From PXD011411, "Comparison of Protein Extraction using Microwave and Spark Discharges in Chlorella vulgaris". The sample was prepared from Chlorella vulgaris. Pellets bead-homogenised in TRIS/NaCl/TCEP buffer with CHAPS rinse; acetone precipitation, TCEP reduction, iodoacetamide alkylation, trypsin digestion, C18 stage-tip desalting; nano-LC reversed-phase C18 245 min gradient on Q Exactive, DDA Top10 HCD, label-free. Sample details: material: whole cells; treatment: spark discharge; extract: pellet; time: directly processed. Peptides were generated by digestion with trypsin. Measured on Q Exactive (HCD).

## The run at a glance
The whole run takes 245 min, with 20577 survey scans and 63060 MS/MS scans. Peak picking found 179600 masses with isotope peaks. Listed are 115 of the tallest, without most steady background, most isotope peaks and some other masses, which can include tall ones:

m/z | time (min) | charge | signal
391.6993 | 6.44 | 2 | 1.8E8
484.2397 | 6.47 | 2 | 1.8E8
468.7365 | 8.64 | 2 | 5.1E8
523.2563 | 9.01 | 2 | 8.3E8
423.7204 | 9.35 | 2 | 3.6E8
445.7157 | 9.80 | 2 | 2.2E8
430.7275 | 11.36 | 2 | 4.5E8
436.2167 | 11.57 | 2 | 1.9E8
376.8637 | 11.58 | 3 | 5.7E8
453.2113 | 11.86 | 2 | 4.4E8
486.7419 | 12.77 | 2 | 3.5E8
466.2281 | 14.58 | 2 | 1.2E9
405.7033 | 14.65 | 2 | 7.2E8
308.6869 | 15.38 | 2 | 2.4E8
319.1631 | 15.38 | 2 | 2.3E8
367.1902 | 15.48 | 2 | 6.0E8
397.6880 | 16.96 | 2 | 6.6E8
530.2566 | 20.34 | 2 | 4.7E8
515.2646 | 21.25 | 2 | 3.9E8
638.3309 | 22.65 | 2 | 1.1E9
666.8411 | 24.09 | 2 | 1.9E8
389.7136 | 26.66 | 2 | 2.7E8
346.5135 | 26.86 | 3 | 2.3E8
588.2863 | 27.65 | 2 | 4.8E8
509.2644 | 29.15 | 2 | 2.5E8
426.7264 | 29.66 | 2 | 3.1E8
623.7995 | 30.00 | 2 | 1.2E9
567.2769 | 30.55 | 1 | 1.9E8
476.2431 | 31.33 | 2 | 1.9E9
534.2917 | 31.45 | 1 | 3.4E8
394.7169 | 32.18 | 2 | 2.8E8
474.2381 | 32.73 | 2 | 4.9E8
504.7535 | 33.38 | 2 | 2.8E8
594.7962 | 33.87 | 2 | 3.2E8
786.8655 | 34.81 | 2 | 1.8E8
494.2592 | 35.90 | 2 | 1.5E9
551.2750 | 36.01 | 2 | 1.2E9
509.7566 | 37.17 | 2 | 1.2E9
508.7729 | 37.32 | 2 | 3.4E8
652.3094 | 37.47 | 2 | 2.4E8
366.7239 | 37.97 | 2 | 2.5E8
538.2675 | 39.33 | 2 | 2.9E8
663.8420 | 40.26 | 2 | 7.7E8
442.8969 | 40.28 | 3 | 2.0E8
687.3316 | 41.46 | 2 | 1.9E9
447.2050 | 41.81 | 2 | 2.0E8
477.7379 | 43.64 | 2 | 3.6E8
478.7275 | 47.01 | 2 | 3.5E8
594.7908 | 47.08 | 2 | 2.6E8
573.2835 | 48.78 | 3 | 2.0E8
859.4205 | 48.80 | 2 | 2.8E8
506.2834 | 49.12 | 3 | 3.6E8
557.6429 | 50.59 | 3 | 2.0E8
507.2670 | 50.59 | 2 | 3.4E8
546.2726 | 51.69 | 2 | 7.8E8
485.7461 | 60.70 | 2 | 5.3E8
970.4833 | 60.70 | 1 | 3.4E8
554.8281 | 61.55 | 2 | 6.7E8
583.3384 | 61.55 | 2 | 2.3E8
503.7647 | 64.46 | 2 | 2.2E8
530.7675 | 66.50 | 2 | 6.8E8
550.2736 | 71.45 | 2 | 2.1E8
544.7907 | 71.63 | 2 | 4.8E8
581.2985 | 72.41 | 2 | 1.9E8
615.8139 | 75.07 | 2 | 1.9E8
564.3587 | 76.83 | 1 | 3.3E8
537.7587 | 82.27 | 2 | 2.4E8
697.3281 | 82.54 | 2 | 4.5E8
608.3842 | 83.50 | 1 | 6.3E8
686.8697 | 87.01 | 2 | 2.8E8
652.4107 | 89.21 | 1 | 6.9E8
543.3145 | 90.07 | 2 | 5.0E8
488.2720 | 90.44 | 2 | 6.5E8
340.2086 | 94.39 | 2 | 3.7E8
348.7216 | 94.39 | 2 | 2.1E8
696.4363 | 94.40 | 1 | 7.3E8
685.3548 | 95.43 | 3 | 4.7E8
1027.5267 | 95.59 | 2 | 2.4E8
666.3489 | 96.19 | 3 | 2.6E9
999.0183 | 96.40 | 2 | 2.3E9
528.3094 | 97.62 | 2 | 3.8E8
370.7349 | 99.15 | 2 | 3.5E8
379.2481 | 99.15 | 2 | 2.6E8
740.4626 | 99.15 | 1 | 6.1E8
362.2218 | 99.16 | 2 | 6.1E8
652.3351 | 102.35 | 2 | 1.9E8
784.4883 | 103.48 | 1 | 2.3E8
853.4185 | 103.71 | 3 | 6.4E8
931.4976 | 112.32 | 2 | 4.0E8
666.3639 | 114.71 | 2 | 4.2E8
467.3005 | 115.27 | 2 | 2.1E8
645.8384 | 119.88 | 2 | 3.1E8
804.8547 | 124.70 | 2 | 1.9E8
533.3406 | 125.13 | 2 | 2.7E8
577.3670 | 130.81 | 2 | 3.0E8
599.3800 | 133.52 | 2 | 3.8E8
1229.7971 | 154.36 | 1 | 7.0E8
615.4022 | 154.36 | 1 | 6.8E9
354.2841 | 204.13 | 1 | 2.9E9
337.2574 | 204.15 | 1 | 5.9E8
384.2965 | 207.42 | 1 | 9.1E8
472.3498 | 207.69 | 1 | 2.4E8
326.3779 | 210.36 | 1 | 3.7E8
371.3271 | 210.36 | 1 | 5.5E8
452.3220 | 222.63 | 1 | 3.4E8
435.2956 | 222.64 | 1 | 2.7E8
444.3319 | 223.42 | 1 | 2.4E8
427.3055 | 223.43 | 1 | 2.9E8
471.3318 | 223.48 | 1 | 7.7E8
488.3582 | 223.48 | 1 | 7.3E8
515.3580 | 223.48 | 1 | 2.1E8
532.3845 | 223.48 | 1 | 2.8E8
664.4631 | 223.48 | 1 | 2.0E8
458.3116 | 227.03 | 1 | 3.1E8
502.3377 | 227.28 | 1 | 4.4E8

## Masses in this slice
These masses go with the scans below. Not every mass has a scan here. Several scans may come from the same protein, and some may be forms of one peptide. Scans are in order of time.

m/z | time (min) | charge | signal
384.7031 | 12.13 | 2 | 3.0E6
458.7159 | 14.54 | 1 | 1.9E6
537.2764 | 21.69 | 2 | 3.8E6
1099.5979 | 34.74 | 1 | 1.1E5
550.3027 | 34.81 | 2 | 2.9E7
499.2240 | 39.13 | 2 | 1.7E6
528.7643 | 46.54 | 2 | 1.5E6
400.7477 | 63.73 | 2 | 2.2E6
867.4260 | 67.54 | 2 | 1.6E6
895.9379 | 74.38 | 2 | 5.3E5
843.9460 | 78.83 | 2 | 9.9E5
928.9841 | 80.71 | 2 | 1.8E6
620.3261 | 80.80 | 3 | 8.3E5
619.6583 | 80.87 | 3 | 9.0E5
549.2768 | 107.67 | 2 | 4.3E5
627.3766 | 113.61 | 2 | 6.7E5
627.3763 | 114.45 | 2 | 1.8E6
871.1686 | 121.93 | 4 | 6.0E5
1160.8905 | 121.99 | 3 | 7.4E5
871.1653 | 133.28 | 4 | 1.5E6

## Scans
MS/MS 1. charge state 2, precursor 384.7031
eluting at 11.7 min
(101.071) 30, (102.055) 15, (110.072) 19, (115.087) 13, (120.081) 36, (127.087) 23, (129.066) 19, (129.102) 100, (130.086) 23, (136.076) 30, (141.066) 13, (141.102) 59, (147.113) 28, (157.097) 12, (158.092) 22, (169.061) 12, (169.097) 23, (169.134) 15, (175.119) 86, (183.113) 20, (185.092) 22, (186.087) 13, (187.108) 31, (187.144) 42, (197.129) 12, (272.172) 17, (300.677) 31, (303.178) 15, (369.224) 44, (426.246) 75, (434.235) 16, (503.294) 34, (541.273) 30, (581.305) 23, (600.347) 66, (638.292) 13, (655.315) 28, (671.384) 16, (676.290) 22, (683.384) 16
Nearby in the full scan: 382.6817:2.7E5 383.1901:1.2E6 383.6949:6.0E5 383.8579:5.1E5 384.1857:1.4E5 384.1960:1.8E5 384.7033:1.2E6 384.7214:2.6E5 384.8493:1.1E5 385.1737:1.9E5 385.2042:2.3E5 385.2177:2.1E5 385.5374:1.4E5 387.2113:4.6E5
Assignment: LNDGPPR (0.99)
Ion assignments: 158.092 -> y1-NH3; 175.119 -> y1; 272.172 -> y2; 369.224 -> y3; 426.246 -> y4; 541.273 -> y5; 638.292 -> y6-NH3; 655.315 -> y6

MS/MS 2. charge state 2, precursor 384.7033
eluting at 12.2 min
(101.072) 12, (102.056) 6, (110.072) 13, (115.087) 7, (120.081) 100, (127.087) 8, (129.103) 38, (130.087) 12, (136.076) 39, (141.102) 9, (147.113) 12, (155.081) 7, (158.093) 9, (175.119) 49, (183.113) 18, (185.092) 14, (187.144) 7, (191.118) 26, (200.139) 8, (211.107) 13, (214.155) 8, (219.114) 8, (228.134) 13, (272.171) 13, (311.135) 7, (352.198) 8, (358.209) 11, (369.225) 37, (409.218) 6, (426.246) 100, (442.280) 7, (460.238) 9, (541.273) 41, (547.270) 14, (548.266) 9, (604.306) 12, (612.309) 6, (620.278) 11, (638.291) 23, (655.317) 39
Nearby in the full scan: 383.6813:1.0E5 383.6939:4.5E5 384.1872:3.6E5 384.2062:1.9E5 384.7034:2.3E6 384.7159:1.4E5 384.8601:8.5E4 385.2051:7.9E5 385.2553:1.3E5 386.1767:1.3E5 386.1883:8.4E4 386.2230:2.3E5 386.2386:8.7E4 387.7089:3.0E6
The same precursor as scan 1. The peaks in common include that scan's y1, y2, y3, y4, y5 and y6.
Assignment: LNDGPPR (0.99)
Ion assignments: 127.087 -> int(GP-CO); 155.081 -> int(GP); 158.093 -> y1-NH3; 175.119 -> y1; 200.139 -> a2; 211.107 -> b2-NH3; 228.134 -> b2; 272.171 -> y2; 352.198 -> y3-NH3; 369.225 -> y3; 409.218 -> y4-NH3; 426.246 -> y4; 541.273 -> y5; 638.291 -> y6-NH3; 655.317 -> y6

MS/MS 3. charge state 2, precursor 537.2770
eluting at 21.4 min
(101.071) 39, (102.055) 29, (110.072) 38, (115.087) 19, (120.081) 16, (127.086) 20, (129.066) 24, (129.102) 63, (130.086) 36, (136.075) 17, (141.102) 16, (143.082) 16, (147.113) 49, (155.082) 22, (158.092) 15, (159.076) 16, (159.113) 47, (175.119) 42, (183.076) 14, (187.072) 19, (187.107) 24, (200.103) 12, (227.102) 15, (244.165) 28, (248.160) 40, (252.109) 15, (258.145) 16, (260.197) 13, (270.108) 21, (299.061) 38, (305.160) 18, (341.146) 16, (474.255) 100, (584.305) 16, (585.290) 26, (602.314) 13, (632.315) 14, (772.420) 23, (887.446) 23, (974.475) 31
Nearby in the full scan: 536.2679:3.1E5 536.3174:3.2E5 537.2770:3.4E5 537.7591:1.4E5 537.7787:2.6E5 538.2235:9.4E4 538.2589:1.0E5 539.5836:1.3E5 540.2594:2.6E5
Assignment: VSDGIQPETK (0.99)
Ion assignments: 101.071 -> imm. Q; 102.055 -> imm. E; 129.102 -> y1-H2O; 130.086 -> y1-NH3; 147.113 -> y1; 159.113 -> a2; 187.107 -> b2; 227.102 -> int(PE); 248.160 -> y2; 341.146 -> b4-H2O; 474.255 -> y4; 584.305 -> y5-H2O; 585.290 -> y5-NH3; 602.314 -> y5; 772.420 -> y7; 887.446 -> y8; 974.475 -> y9

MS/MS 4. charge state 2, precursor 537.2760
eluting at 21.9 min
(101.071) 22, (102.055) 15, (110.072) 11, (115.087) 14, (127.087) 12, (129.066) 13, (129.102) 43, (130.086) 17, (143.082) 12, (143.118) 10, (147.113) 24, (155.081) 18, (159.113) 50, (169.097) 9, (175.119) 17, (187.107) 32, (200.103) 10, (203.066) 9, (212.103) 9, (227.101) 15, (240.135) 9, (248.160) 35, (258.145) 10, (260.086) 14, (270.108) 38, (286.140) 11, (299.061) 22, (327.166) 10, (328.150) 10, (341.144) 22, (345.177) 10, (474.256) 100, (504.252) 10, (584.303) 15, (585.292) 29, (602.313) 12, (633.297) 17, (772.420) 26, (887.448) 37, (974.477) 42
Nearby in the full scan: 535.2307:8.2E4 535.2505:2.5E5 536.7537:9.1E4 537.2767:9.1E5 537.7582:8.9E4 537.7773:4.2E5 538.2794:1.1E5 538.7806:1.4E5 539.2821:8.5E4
Same precursor as scan 3. The peaks in common include scan 3's b2, y1, y2, y4, y5, y7, y8 and y9.
Assignment: VSDGIQPETK (0.99)
Ion assignments: 101.071 -> imm. Q; 102.055 -> imm. E; 129.102 -> y1-H2O; 130.086 -> y1-NH3; 147.113 -> y1; 159.113 -> a2; 169.097 -> b2-H2O; 187.107 -> b2; 203.066 -> int(SD); 227.101 -> int(PE); 248.160 -> y2; 260.086 -> int(SDG); 286.140 -> int(DGI); 328.150 -> int(PET); 341.144 -> b4-H2O; 474.256 -> y4; 584.303 -> y5-H2O; 585.292 -> y5-NH3; 602.313 -> y5; 772.420 -> y7; 887.448 -> y8; 974.477 -> y9

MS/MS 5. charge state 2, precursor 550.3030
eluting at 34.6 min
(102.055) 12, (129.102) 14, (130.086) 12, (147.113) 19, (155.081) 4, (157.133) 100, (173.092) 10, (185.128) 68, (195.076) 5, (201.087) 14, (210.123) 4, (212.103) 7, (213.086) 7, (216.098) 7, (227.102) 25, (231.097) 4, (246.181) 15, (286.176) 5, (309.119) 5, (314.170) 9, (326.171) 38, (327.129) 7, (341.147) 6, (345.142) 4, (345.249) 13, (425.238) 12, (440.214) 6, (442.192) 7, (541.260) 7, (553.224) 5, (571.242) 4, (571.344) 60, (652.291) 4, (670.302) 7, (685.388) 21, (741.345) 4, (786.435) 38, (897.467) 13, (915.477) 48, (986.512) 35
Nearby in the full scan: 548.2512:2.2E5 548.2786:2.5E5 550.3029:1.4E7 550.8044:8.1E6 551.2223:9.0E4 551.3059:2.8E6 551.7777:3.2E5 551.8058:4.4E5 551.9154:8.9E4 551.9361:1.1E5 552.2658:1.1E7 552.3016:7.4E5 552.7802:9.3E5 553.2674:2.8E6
Assignment: LAETNPEVVK (0.99)
Ion assignments: 102.055 -> imm. E; 129.102 -> y1-H2O; 130.086 -> y1-NH3; 147.113 -> y1; 157.133 -> a2; 173.092 -> int(AE-CO); 185.128 -> b2; 201.087 -> int(AE); 212.103 -> int(NP); 213.086 -> int(ET-H2O); 216.098 -> int(TN); 227.102 -> int(PE); 231.097 -> int(ET); 246.181 -> y2; 286.176 -> y5(2+); 314.170 -> b3; 326.171 -> int(PEV); 327.129 -> int(ETN-H2O); 341.147 -> int(NPE); 345.142 -> int(ETN); 345.249 -> y3; 425.238 -> int(PEVV); 440.214 -> int(NPEV); 442.192 -> int(ETNP); 571.344 -> y5; 685.388 -> y6; 786.435 -> y7; 897.467 -> y8-H2O; 915.477 -> y8; 986.512 -> y9

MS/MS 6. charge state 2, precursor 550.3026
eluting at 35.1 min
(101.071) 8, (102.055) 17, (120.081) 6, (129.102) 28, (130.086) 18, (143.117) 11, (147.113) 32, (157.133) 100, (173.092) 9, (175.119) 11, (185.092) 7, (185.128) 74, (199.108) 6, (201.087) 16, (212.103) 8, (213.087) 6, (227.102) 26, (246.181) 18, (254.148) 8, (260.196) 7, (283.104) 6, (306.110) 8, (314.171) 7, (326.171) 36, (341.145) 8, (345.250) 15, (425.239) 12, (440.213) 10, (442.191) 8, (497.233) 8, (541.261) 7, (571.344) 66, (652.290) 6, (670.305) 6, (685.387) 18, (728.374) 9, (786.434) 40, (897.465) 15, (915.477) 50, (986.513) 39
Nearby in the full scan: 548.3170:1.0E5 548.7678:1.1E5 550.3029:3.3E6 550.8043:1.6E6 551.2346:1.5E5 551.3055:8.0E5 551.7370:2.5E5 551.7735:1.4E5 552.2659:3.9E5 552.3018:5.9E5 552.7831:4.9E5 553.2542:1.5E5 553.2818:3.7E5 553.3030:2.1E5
Same precursor as scan 5. The peaks in common include scan 5's y1, y2, y3, y5, y6, y7, y8 and y9.
Assignment: LAETNPEVVK (0.99)
Ion assignments: 102.055 -> imm. E; 129.102 -> y1-H2O; 130.086 -> y1-NH3; 147.113 -> y1; 157.133 -> a2; 173.092 -> int(AE-CO); 185.128 -> b2; 199.108 -> int(PE-CO); 201.087 -> int(AE); 212.103 -> int(NP); 227.102 -> int(PE); 246.181 -> y2; 314.171 -> b3; 326.171 -> int(PEV); 341.145 -> int(NPE); 345.250 -> y3; 425.239 -> int(PEVV); 440.213 -> int(NPEV); 442.191 -> int(ETNP); 571.344 -> y5; 685.387 -> y6; 786.434 -> y7; 897.465 -> y8-H2O; 915.477 -> y8; 986.513 -> y9

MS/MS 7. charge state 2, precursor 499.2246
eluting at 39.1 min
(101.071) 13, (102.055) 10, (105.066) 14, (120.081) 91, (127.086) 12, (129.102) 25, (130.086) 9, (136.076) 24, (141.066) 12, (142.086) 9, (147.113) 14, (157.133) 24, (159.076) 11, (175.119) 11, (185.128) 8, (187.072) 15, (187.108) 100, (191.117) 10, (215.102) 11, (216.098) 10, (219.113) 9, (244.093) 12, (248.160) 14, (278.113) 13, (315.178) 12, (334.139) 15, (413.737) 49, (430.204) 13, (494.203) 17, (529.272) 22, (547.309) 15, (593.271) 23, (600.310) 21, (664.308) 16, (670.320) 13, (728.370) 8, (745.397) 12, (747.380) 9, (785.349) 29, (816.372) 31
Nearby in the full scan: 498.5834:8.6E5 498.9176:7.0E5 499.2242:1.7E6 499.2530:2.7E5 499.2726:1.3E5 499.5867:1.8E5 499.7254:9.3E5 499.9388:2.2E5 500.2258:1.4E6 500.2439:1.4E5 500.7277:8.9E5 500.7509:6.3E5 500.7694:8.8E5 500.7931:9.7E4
Assignment: ADFAVDM[+15.9949]GR (0.99)
Ion assignments: 120.081 -> imm. F; 159.076 -> a2; 175.119 -> y1; 187.072 -> b2; 315.178 -> y3-CH4SO; 334.139 -> b3; 430.204 -> y4-CH4SO; 494.203 -> y4; 529.272 -> y5-CH4SO; 593.271 -> y5; 600.310 -> y6-CH4SO; 664.308 -> y6; 747.380 -> y7-CH4SO

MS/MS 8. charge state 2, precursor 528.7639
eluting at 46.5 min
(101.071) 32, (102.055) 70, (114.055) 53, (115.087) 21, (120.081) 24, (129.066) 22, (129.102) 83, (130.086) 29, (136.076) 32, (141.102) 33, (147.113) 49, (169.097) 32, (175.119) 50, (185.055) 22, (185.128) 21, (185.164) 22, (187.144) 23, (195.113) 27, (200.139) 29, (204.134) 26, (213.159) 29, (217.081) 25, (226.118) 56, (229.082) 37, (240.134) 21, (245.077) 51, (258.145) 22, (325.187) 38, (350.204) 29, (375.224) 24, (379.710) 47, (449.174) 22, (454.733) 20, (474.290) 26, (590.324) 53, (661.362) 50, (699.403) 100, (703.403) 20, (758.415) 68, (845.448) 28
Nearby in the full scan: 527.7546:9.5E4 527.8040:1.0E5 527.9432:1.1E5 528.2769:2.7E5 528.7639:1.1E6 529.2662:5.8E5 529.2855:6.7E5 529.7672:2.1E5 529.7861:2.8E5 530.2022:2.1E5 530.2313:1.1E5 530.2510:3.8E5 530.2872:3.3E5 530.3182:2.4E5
Assignment: [+42.0106]-ADEPQVVEK (0.99)
Ion assignments: 101.071 -> imm. Q; 102.055 -> imm. E; 114.055 -> b1; 129.102 -> y1-H2O; 130.086 -> y1-NH3; 147.113 -> y1; 229.082 -> b2; 258.145 -> y2-H2O; 325.187 -> int(PQV); 350.204 -> y6(2+); 375.224 -> y3; 474.290 -> y4; 699.403 -> y6

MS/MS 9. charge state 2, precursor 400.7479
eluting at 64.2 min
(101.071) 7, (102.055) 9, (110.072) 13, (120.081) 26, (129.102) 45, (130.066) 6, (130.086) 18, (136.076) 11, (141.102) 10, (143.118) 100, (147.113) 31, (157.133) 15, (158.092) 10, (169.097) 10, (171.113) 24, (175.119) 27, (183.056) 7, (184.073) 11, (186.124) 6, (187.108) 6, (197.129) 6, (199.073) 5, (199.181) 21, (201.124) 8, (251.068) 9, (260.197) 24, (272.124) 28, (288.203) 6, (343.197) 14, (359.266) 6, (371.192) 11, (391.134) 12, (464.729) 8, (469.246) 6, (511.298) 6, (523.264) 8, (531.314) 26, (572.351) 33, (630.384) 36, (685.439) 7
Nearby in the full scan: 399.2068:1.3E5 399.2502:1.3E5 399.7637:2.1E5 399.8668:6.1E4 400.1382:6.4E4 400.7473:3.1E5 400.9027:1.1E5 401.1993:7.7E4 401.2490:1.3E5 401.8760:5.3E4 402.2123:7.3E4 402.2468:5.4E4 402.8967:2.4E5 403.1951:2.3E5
Assignment: GLVGDVIK (0.90)
Ion assignments: 129.102 -> y1-H2O; 130.086 -> y1-NH3; 143.118 -> a2; 147.113 -> y1; 171.113 -> b2; 260.197 -> y2; 272.124 -> int(VGD); 359.266 -> y3; 371.192 -> int(VGDV); 531.314 -> y5; 630.384 -> y6

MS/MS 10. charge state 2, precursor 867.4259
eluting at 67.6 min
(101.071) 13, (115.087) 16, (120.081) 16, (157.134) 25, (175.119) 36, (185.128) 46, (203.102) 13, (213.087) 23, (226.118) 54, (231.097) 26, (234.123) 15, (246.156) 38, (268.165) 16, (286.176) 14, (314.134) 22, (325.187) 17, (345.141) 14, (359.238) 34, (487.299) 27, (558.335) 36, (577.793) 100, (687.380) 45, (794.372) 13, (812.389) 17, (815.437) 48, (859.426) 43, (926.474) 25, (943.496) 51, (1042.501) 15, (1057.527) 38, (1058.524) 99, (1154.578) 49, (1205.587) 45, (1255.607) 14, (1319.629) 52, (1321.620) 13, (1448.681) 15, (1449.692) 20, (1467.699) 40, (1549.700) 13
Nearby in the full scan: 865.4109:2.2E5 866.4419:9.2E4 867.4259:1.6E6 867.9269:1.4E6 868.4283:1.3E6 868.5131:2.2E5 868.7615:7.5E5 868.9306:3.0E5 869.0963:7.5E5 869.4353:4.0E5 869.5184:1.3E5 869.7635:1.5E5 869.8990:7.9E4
Assignment: IATENFDQQEAQLAR (0.99)
Ion assignments: 101.071 -> imm. Q; 120.081 -> imm. F; 157.134 -> a2; 175.119 -> y1; 185.128 -> b2; 203.102 -> int(TE-CO); 213.087 -> int(TE-H2O); 231.097 -> int(TE); 246.156 -> y2; 268.165 -> b3-H2O; 286.176 -> b3; 345.141 -> int(TEN); 359.238 -> y3; 487.299 -> y4; 558.335 -> y5; 687.380 -> y6; 815.437 -> y7; 926.474 -> y8-NH3; 943.496 -> y8; 1058.524 -> y9; 1205.587 -> y10; 1319.629 -> y11; 1448.681 -> y12; 1449.692 -> y12 13C

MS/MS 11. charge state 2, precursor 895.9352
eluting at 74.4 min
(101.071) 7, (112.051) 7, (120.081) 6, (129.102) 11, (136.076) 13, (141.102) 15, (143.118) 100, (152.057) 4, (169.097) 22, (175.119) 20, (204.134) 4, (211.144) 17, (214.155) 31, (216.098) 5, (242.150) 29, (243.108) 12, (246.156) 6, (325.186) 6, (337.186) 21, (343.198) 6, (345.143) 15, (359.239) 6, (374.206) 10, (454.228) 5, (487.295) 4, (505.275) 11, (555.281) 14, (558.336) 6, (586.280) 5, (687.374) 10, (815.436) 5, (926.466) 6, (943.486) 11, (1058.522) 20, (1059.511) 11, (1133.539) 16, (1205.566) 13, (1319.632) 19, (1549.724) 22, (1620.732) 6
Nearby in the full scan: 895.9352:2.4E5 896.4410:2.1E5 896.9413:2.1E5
Compared with scan 10, this peptide measures about 57.02 Da heavier. Shared peaks include scan 10's y3, y4, y5, y6, y7, y8, y9 and y11. Moved by the same mass: that scan's b2 to 242.150, b3 to 343.198.
Assignment: [+57.0215]-IATENFDQQEAQLAR (0.70)
Ion assignments: 101.071 -> imm. Q; 120.081 -> imm. F; 143.118 -> a1; 175.119 -> y1; 214.155 -> a2; 242.150 -> b2; 246.156 -> y2; 325.186 -> b3-H2O; 343.198 -> b3; 345.143 -> int(TEN); 359.239 -> y3; 454.228 -> b4-H2O; 487.295 -> y4; 558.336 -> y5; 586.280 -> b5; 687.374 -> y6; 815.436 -> y7; 926.466 -> y8-NH3; 943.486 -> y8; 1058.522 -> y9; 1319.632 -> y11; 1549.724 -> y13

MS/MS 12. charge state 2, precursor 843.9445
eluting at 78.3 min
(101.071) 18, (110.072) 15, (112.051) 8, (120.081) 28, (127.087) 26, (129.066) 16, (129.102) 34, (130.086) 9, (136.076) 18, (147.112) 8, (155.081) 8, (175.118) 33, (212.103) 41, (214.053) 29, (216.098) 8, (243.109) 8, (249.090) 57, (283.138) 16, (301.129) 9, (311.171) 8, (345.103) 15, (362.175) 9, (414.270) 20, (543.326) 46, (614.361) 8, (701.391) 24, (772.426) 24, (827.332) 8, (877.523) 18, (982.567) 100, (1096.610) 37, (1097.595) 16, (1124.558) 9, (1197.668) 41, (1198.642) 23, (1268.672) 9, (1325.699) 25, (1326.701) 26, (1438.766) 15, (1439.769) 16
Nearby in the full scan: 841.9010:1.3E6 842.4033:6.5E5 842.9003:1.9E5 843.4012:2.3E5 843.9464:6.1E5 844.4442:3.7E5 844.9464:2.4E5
Assignment: TM[+15.9949]IGATNPLASAPGTLR (0.99)
Ion assignments: 101.071 -> int(GA-CO); 127.087 -> int(PG-CO); 129.066 -> int(GA); 155.081 -> int(PG); 175.118 -> y1; 212.103 -> int(NP); 216.098 -> int(TN); 249.090 -> b2; 362.175 -> b3; 543.326 -> y5; 614.361 -> y6; 701.391 -> y7; 772.426 -> y8; 982.567 -> y10; 1096.610 -> y11; 1197.668 -> y12; 1268.672 -> y13; 1325.699 -> y14; 1326.701 -> y14 13C

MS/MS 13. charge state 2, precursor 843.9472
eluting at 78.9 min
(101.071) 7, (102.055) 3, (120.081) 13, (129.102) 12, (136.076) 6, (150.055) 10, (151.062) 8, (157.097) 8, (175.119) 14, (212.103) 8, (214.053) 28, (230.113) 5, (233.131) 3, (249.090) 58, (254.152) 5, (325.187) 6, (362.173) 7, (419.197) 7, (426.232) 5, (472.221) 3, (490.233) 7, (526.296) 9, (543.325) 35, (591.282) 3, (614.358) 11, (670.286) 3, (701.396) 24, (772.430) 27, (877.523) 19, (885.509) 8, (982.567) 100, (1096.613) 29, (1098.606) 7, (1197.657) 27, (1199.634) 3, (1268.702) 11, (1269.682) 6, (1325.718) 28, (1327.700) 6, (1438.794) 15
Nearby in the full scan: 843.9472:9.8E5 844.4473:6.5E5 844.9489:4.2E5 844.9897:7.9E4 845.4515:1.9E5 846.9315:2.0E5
The same precursor as scan 12. Recurring here: scan 12's y5, y6, y7, y8, y10, y11, y12 and y14.
Assignment: TM[+15.9949]IGATNPLASAPGTLR (0.99)
Ion assignments: 175.119 -> y1; 212.103 -> int(NP); 230.113 -> int(GAT); 249.090 -> b2; 325.187 -> int(NPL); 362.173 -> b3; 419.197 -> b4; 426.232 -> b5-CH4SO; 472.221 -> b5-H2O; 490.233 -> b5; 526.296 -> y5-NH3; 543.325 -> y5; 591.282 -> b6; 614.358 -> y6; 701.396 -> y7; 772.430 -> y8; 885.509 -> y9; 982.567 -> y10; 1096.613 -> y11; 1197.657 -> y12; 1268.702 -> y13; 1325.718 -> y14; 1438.794 -> y15

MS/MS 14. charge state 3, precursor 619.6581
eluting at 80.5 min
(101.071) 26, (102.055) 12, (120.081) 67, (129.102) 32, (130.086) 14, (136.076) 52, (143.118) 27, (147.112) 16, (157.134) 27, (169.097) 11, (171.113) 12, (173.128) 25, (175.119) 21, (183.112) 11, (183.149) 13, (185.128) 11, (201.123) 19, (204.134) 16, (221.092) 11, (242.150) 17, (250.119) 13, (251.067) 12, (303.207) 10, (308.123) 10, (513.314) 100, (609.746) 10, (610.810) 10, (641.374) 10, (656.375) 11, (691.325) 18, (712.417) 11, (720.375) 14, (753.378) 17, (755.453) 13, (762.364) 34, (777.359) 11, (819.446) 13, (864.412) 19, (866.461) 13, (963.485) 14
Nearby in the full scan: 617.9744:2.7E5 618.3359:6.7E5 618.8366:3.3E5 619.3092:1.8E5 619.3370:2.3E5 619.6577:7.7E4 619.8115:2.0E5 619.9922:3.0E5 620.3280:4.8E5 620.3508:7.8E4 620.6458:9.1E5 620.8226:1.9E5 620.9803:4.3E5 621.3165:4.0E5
Assignment: ALPASPLGTSSIASEAGEAK (0.60)
Ion assignments: 102.055 -> imm. E; 129.102 -> y1-H2O; 130.086 -> y1-NH3; 147.112 -> y1; 157.134 -> a2; 185.128 -> b2; 201.123 -> y2-NH3; 691.325 -> y7; 762.364 -> y8

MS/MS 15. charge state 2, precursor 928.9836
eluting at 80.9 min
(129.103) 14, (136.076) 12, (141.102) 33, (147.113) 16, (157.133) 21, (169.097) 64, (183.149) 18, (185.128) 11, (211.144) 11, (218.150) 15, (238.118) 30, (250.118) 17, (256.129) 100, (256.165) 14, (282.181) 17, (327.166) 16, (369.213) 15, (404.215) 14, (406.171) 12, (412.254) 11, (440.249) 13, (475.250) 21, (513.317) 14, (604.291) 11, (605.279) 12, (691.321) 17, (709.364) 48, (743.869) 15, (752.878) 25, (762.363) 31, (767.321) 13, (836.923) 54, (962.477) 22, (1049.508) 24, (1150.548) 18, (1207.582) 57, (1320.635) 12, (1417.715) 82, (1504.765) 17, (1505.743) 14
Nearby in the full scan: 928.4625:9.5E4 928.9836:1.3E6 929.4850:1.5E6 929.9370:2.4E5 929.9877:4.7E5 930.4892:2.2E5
Assignment: ALPASPLGTSSIASEAGEAK (0.99)
Ion assignments: 129.103 -> y1-H2O; 141.102 -> int(PA-CO); 147.113 -> y1; 157.133 -> a2; 169.097 -> int(PA); 183.149 -> int(LP-CO); 185.128 -> b2; 211.144 -> int(LP); 218.150 -> y2; 238.118 -> int(PAS-H2O); 256.129 -> int(PAS); 282.181 -> b3; 369.213 -> int(LPAS); 404.215 -> y4; 412.254 -> a5; 440.249 -> b5; 475.250 -> y5; 604.291 -> y6; 691.321 -> y7; 709.364 -> y15(2+); 743.869 -> y16-H2O(2+); 752.878 -> y16(2+); 762.363 -> y8; 836.923 -> y18(2+); 962.477 -> y10; 1049.508 -> y11; 1150.548 -> y12; 1207.582 -> y13; 1417.715 -> y15

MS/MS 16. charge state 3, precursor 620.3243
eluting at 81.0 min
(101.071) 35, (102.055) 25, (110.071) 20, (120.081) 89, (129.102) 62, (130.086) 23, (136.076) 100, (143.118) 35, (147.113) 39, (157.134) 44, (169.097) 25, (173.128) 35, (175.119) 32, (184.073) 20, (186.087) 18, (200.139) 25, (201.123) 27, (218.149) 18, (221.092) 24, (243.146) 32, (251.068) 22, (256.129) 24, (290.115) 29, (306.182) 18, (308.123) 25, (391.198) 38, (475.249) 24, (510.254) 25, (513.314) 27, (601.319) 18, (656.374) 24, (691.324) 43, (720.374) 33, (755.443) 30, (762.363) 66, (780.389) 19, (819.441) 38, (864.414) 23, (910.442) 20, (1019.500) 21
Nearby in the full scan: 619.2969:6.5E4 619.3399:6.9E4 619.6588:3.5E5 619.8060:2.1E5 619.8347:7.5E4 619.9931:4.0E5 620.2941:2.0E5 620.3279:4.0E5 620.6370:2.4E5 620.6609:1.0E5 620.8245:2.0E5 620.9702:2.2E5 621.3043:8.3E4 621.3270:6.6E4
Assignment: ALPASPLGTSSIASEAGEAK at M+2 (0.90)
Ion assignments: 102.055 -> imm. E; 129.102 -> y1-H2O; 130.086 -> y1-NH3; 147.113 -> y1; 157.134 -> a2; 200.139 -> y2-H2O; 201.123 -> y2-NH3; 218.149 -> y2; 256.129 -> int(PAS); 475.249 -> y5; 691.324 -> y7; 762.363 -> y8

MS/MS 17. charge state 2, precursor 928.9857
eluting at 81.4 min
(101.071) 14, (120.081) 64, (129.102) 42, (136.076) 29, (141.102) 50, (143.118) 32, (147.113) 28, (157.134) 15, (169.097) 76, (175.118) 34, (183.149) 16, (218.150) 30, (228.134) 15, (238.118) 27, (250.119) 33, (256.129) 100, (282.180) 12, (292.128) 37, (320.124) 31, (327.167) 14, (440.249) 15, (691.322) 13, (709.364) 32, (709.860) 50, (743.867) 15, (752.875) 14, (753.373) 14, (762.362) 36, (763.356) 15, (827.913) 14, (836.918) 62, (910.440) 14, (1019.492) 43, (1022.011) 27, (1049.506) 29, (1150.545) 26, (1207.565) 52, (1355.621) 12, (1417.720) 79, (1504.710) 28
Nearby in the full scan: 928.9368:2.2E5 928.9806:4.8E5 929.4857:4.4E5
The same precursor as scan 15. The peaks in common include that scan's y8, y11, y12, y13, y15, y15(2+), y16(2+) and y18(2+).
Assignment: ALPASPLGTSSIASEAGEAK (0.99)
Ion assignments: 129.102 -> y1-H2O; 147.113 -> y1; 157.134 -> a2; 218.150 -> y2; 238.118 -> int(PAS-H2O); 256.129 -> int(PAS); 282.180 -> b3; 440.249 -> b5; 691.322 -> y7; 709.364 -> y15(2+); 709.860 -> y15(2+) 13C; 743.867 -> y16-H2O(2+); 752.875 -> y16(2+); 753.373 -> y16(2+) 13C; 762.362 -> y8; 827.913 -> y18-H2O(2+); 836.918 -> y18(2+); 1049.506 -> y11; 1150.545 -> y12; 1207.565 -> y13; 1417.720 -> y15

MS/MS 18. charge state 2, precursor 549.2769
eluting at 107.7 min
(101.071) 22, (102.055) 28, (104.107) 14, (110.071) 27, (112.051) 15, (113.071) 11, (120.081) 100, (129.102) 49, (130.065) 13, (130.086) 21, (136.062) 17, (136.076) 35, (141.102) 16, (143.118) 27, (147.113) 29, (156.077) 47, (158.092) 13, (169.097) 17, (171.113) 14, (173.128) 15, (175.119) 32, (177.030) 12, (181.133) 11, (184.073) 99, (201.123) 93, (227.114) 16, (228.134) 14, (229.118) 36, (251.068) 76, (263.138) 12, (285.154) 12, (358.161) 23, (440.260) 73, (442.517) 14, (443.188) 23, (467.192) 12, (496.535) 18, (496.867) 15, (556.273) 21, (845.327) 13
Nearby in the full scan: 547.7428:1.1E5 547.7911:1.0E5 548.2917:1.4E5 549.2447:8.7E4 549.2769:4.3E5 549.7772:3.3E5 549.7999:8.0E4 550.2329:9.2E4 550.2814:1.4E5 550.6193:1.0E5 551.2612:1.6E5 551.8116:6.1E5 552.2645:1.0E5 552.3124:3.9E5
Assignment: DLEALITDAH (0.99)
Ion assignments: 102.055 -> imm. E; 110.071 -> imm. H; 156.077 -> y1; 201.123 -> a2; 227.114 -> y2; 229.118 -> b2; 358.161 -> b3; 443.188 -> y4; 556.273 -> y5

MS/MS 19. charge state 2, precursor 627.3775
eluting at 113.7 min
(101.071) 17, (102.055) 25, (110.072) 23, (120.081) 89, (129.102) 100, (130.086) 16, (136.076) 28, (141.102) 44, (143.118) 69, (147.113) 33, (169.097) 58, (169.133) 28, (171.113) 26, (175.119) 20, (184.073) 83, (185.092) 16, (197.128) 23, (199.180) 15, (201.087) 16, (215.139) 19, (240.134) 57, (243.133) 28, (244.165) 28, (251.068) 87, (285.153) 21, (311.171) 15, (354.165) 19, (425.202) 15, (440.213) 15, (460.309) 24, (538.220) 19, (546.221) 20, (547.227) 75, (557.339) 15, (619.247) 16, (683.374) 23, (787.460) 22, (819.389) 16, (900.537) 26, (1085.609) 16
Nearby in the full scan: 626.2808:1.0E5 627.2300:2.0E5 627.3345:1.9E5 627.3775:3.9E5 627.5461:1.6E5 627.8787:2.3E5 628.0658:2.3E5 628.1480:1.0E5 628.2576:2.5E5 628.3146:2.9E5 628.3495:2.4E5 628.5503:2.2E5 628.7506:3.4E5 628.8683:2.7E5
Assignment: LEIEVLAPLTR (0.90)
Ion assignments: 102.055 -> imm. E; 175.119 -> y1; 215.139 -> a2; 243.133 -> b2; 557.339 -> y5

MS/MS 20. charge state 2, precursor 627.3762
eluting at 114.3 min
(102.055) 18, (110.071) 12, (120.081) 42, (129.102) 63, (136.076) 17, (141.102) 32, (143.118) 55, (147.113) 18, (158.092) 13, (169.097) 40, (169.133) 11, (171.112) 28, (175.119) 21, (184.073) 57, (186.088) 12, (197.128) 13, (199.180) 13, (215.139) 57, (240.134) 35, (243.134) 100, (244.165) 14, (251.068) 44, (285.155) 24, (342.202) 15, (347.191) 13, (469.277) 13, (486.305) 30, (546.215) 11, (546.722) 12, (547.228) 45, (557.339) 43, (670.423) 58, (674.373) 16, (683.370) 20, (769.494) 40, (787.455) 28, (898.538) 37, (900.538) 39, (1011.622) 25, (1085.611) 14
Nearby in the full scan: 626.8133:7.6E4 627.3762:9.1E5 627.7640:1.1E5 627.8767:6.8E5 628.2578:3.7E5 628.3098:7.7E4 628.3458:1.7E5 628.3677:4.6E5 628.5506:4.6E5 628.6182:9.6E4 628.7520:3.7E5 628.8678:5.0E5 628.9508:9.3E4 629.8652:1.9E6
Same precursor as scan 19. The peaks in common include that scan's b2, y1 and y5.
Assignment: LEIEVLAPLTR (0.99)
Ion assignments: 102.055 -> imm. E; 158.092 -> y1-NH3; 175.119 -> y1; 215.139 -> a2; 243.134 -> b2; 342.202 -> int(IEV); 469.277 -> y4-NH3; 486.305 -> y4; 557.339 -> y5; 670.423 -> y6; 769.494 -> y7; 898.538 -> y8; 1011.622 -> y9

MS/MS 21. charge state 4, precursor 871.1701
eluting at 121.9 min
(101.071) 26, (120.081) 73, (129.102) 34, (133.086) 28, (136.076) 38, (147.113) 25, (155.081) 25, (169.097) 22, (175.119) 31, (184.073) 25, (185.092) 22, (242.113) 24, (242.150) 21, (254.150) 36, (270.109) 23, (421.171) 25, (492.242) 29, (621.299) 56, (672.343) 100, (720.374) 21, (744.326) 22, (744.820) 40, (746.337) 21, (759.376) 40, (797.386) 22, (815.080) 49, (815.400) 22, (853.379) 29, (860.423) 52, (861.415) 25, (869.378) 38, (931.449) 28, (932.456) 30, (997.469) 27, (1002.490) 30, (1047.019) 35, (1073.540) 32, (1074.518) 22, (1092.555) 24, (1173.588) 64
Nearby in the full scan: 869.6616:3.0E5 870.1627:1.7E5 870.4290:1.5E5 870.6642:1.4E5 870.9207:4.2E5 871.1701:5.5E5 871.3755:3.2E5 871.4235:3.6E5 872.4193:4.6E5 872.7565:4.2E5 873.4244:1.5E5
Assignment: LQGTALLDGSDTFGELDSSATQAQAAATSPASANGR at M+2 (0.60)
Ion assignments: 101.071 -> imm. Q; 120.081 -> imm. F; 175.119 -> y1; 242.150 -> b2; 421.171 -> int(DTFG); 672.343 -> y7; 759.376 -> y8; 860.423 -> y9; 931.449 -> y10; 932.456 -> y10 13C; 1002.490 -> y11; 1073.540 -> y12

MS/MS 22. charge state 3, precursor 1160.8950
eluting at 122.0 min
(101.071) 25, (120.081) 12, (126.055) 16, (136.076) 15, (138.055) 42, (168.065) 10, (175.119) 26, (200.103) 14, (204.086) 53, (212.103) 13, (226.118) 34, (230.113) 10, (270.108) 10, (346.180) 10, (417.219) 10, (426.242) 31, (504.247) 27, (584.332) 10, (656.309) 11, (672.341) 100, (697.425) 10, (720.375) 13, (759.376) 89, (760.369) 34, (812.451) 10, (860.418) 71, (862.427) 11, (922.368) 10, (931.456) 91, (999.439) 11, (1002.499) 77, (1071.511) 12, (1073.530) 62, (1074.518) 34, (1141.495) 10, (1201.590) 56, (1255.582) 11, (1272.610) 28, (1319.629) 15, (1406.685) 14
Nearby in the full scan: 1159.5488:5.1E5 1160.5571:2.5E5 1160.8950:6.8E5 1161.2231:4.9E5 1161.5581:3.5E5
Assignment: LQGTALLDGSDTFGELDSSATQAQAAATSPASANGR at M+1 (0.90)
Ion assignments: 101.071 -> imm. Q; 120.081 -> imm. F; 175.119 -> y1; 200.103 -> int(QA); 212.103 -> int(TQ-H2O); 230.113 -> int(TQ); 346.180 -> y3; 417.219 -> y4; 504.247 -> y5; 584.332 -> b6; 672.341 -> y7; 697.425 -> b7; 759.376 -> y8; 812.451 -> b8; 860.418 -> y9; 931.456 -> y10; 1002.499 -> y11; 1071.511 -> b11; 1073.530 -> y12; 1201.590 -> y13; 1255.582 -> y14-NH3; 1272.610 -> y14; 1319.629 -> b13

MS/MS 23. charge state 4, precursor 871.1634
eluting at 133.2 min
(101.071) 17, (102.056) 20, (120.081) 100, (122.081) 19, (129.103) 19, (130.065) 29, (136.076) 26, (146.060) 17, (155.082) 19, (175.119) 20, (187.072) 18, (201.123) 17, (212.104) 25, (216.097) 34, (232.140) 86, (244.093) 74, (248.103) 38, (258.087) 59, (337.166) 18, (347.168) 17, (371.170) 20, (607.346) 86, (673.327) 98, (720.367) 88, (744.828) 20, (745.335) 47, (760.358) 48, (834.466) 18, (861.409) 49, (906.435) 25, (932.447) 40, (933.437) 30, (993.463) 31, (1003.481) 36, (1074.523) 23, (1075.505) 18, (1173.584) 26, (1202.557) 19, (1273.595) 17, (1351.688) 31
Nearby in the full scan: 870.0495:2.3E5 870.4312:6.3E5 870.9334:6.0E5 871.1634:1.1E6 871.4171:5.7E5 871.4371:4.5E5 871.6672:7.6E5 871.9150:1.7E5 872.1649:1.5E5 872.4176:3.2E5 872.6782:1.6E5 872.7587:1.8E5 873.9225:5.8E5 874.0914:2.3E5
Assignment: none found

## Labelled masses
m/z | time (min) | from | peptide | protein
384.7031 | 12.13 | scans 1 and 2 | LNDGPPR | BAR domain-containing protein (A0A9D4TRA4)
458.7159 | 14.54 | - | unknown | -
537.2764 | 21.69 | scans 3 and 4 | VSDGIQPETK | BAR domain-containing protein (A0A9D4TRA4)
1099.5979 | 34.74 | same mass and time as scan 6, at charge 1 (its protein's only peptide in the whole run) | LAETNPEVVK | Uncharacterized protein (A0A9D4TS48) (rests on one peptide)
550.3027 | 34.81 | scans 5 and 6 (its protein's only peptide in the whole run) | LAETNPEVVK | Uncharacterized protein (A0A9D4TS48) (rests on one peptide)
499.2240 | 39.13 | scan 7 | ADFAVDM[+15.9949]GR | Nucleoside diphosphate kinase (A0A9D4TV38)
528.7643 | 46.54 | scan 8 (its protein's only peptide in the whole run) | [+42.0106]-ADEPQVVEK | Uncharacterized protein (A0A9D4YX43) (rests on one peptide)
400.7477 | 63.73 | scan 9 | GLVGDVIK | Nucleoside diphosphate kinase (A0A9D4TV38)
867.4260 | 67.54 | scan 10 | IATENFDQQEAQLAR | BAR domain-containing protein (A0A9D4TRA4)
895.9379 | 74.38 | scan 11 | [+57.0215]-IATENFDQQEAQLAR (uncertain) | BAR domain-containing protein (A0A9D4TRA4), if the peptide is right
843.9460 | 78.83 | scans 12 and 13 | TM[+15.9949]IGATNPLASAPGTLR | Nucleoside diphosphate kinase (A0A9D4TV38)
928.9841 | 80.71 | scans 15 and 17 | ALPASPLGTSSIASEAGEAK | BAR domain-containing protein (A0A9D4TRA4)
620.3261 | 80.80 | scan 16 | ALPASPLGTSSIASEAGEAK at M+2 | BAR domain-containing protein (A0A9D4TRA4)
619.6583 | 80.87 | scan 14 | ALPASPLGTSSIASEAGEAK (uncertain) | BAR domain-containing protein (A0A9D4TRA4), if the peptide is right
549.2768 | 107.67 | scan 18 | DLEALITDAH | BAR domain-containing protein (A0A9D4TRA4)
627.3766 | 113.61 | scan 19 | LEIEVLAPLTR | BAR domain-containing protein (A0A9D4TRA4)
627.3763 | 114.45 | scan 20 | LEIEVLAPLTR | BAR domain-containing protein (A0A9D4TRA4)
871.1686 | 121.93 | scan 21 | LQGTALLDGSDTFGELDSSATQAQAAATSPASANGR at M+2 (uncertain) | BAR domain-containing protein (A0A9D4TRA4), if the peptide is right
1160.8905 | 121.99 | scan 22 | LQGTALLDGSDTFGELDSSATQAQAAATSPASANGR at M+1 | BAR domain-containing protein (A0A9D4TRA4)
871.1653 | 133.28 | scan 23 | unknown | -

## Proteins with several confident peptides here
- Scans 1, 2, 3, 4, 10, 15, 16, 17, 18, 19, 20 and 22: 7 peptides of BAR domain-containing protein (D9Q98_004132, A0A9D4TRA4). These scans cover residues 115-125, 168-177, 194-218, 230-285 and 300-306 of its 372 residues. Scans 11, 14 and 21 may belong here too.
- Scans 7, 9, 12 and 13: 3 peptides of Nucleoside diphosphate kinase (D9Q98_001611, A0A9D4TV38). These scans cover residues 80-87 and 150-175 of its 213 residues.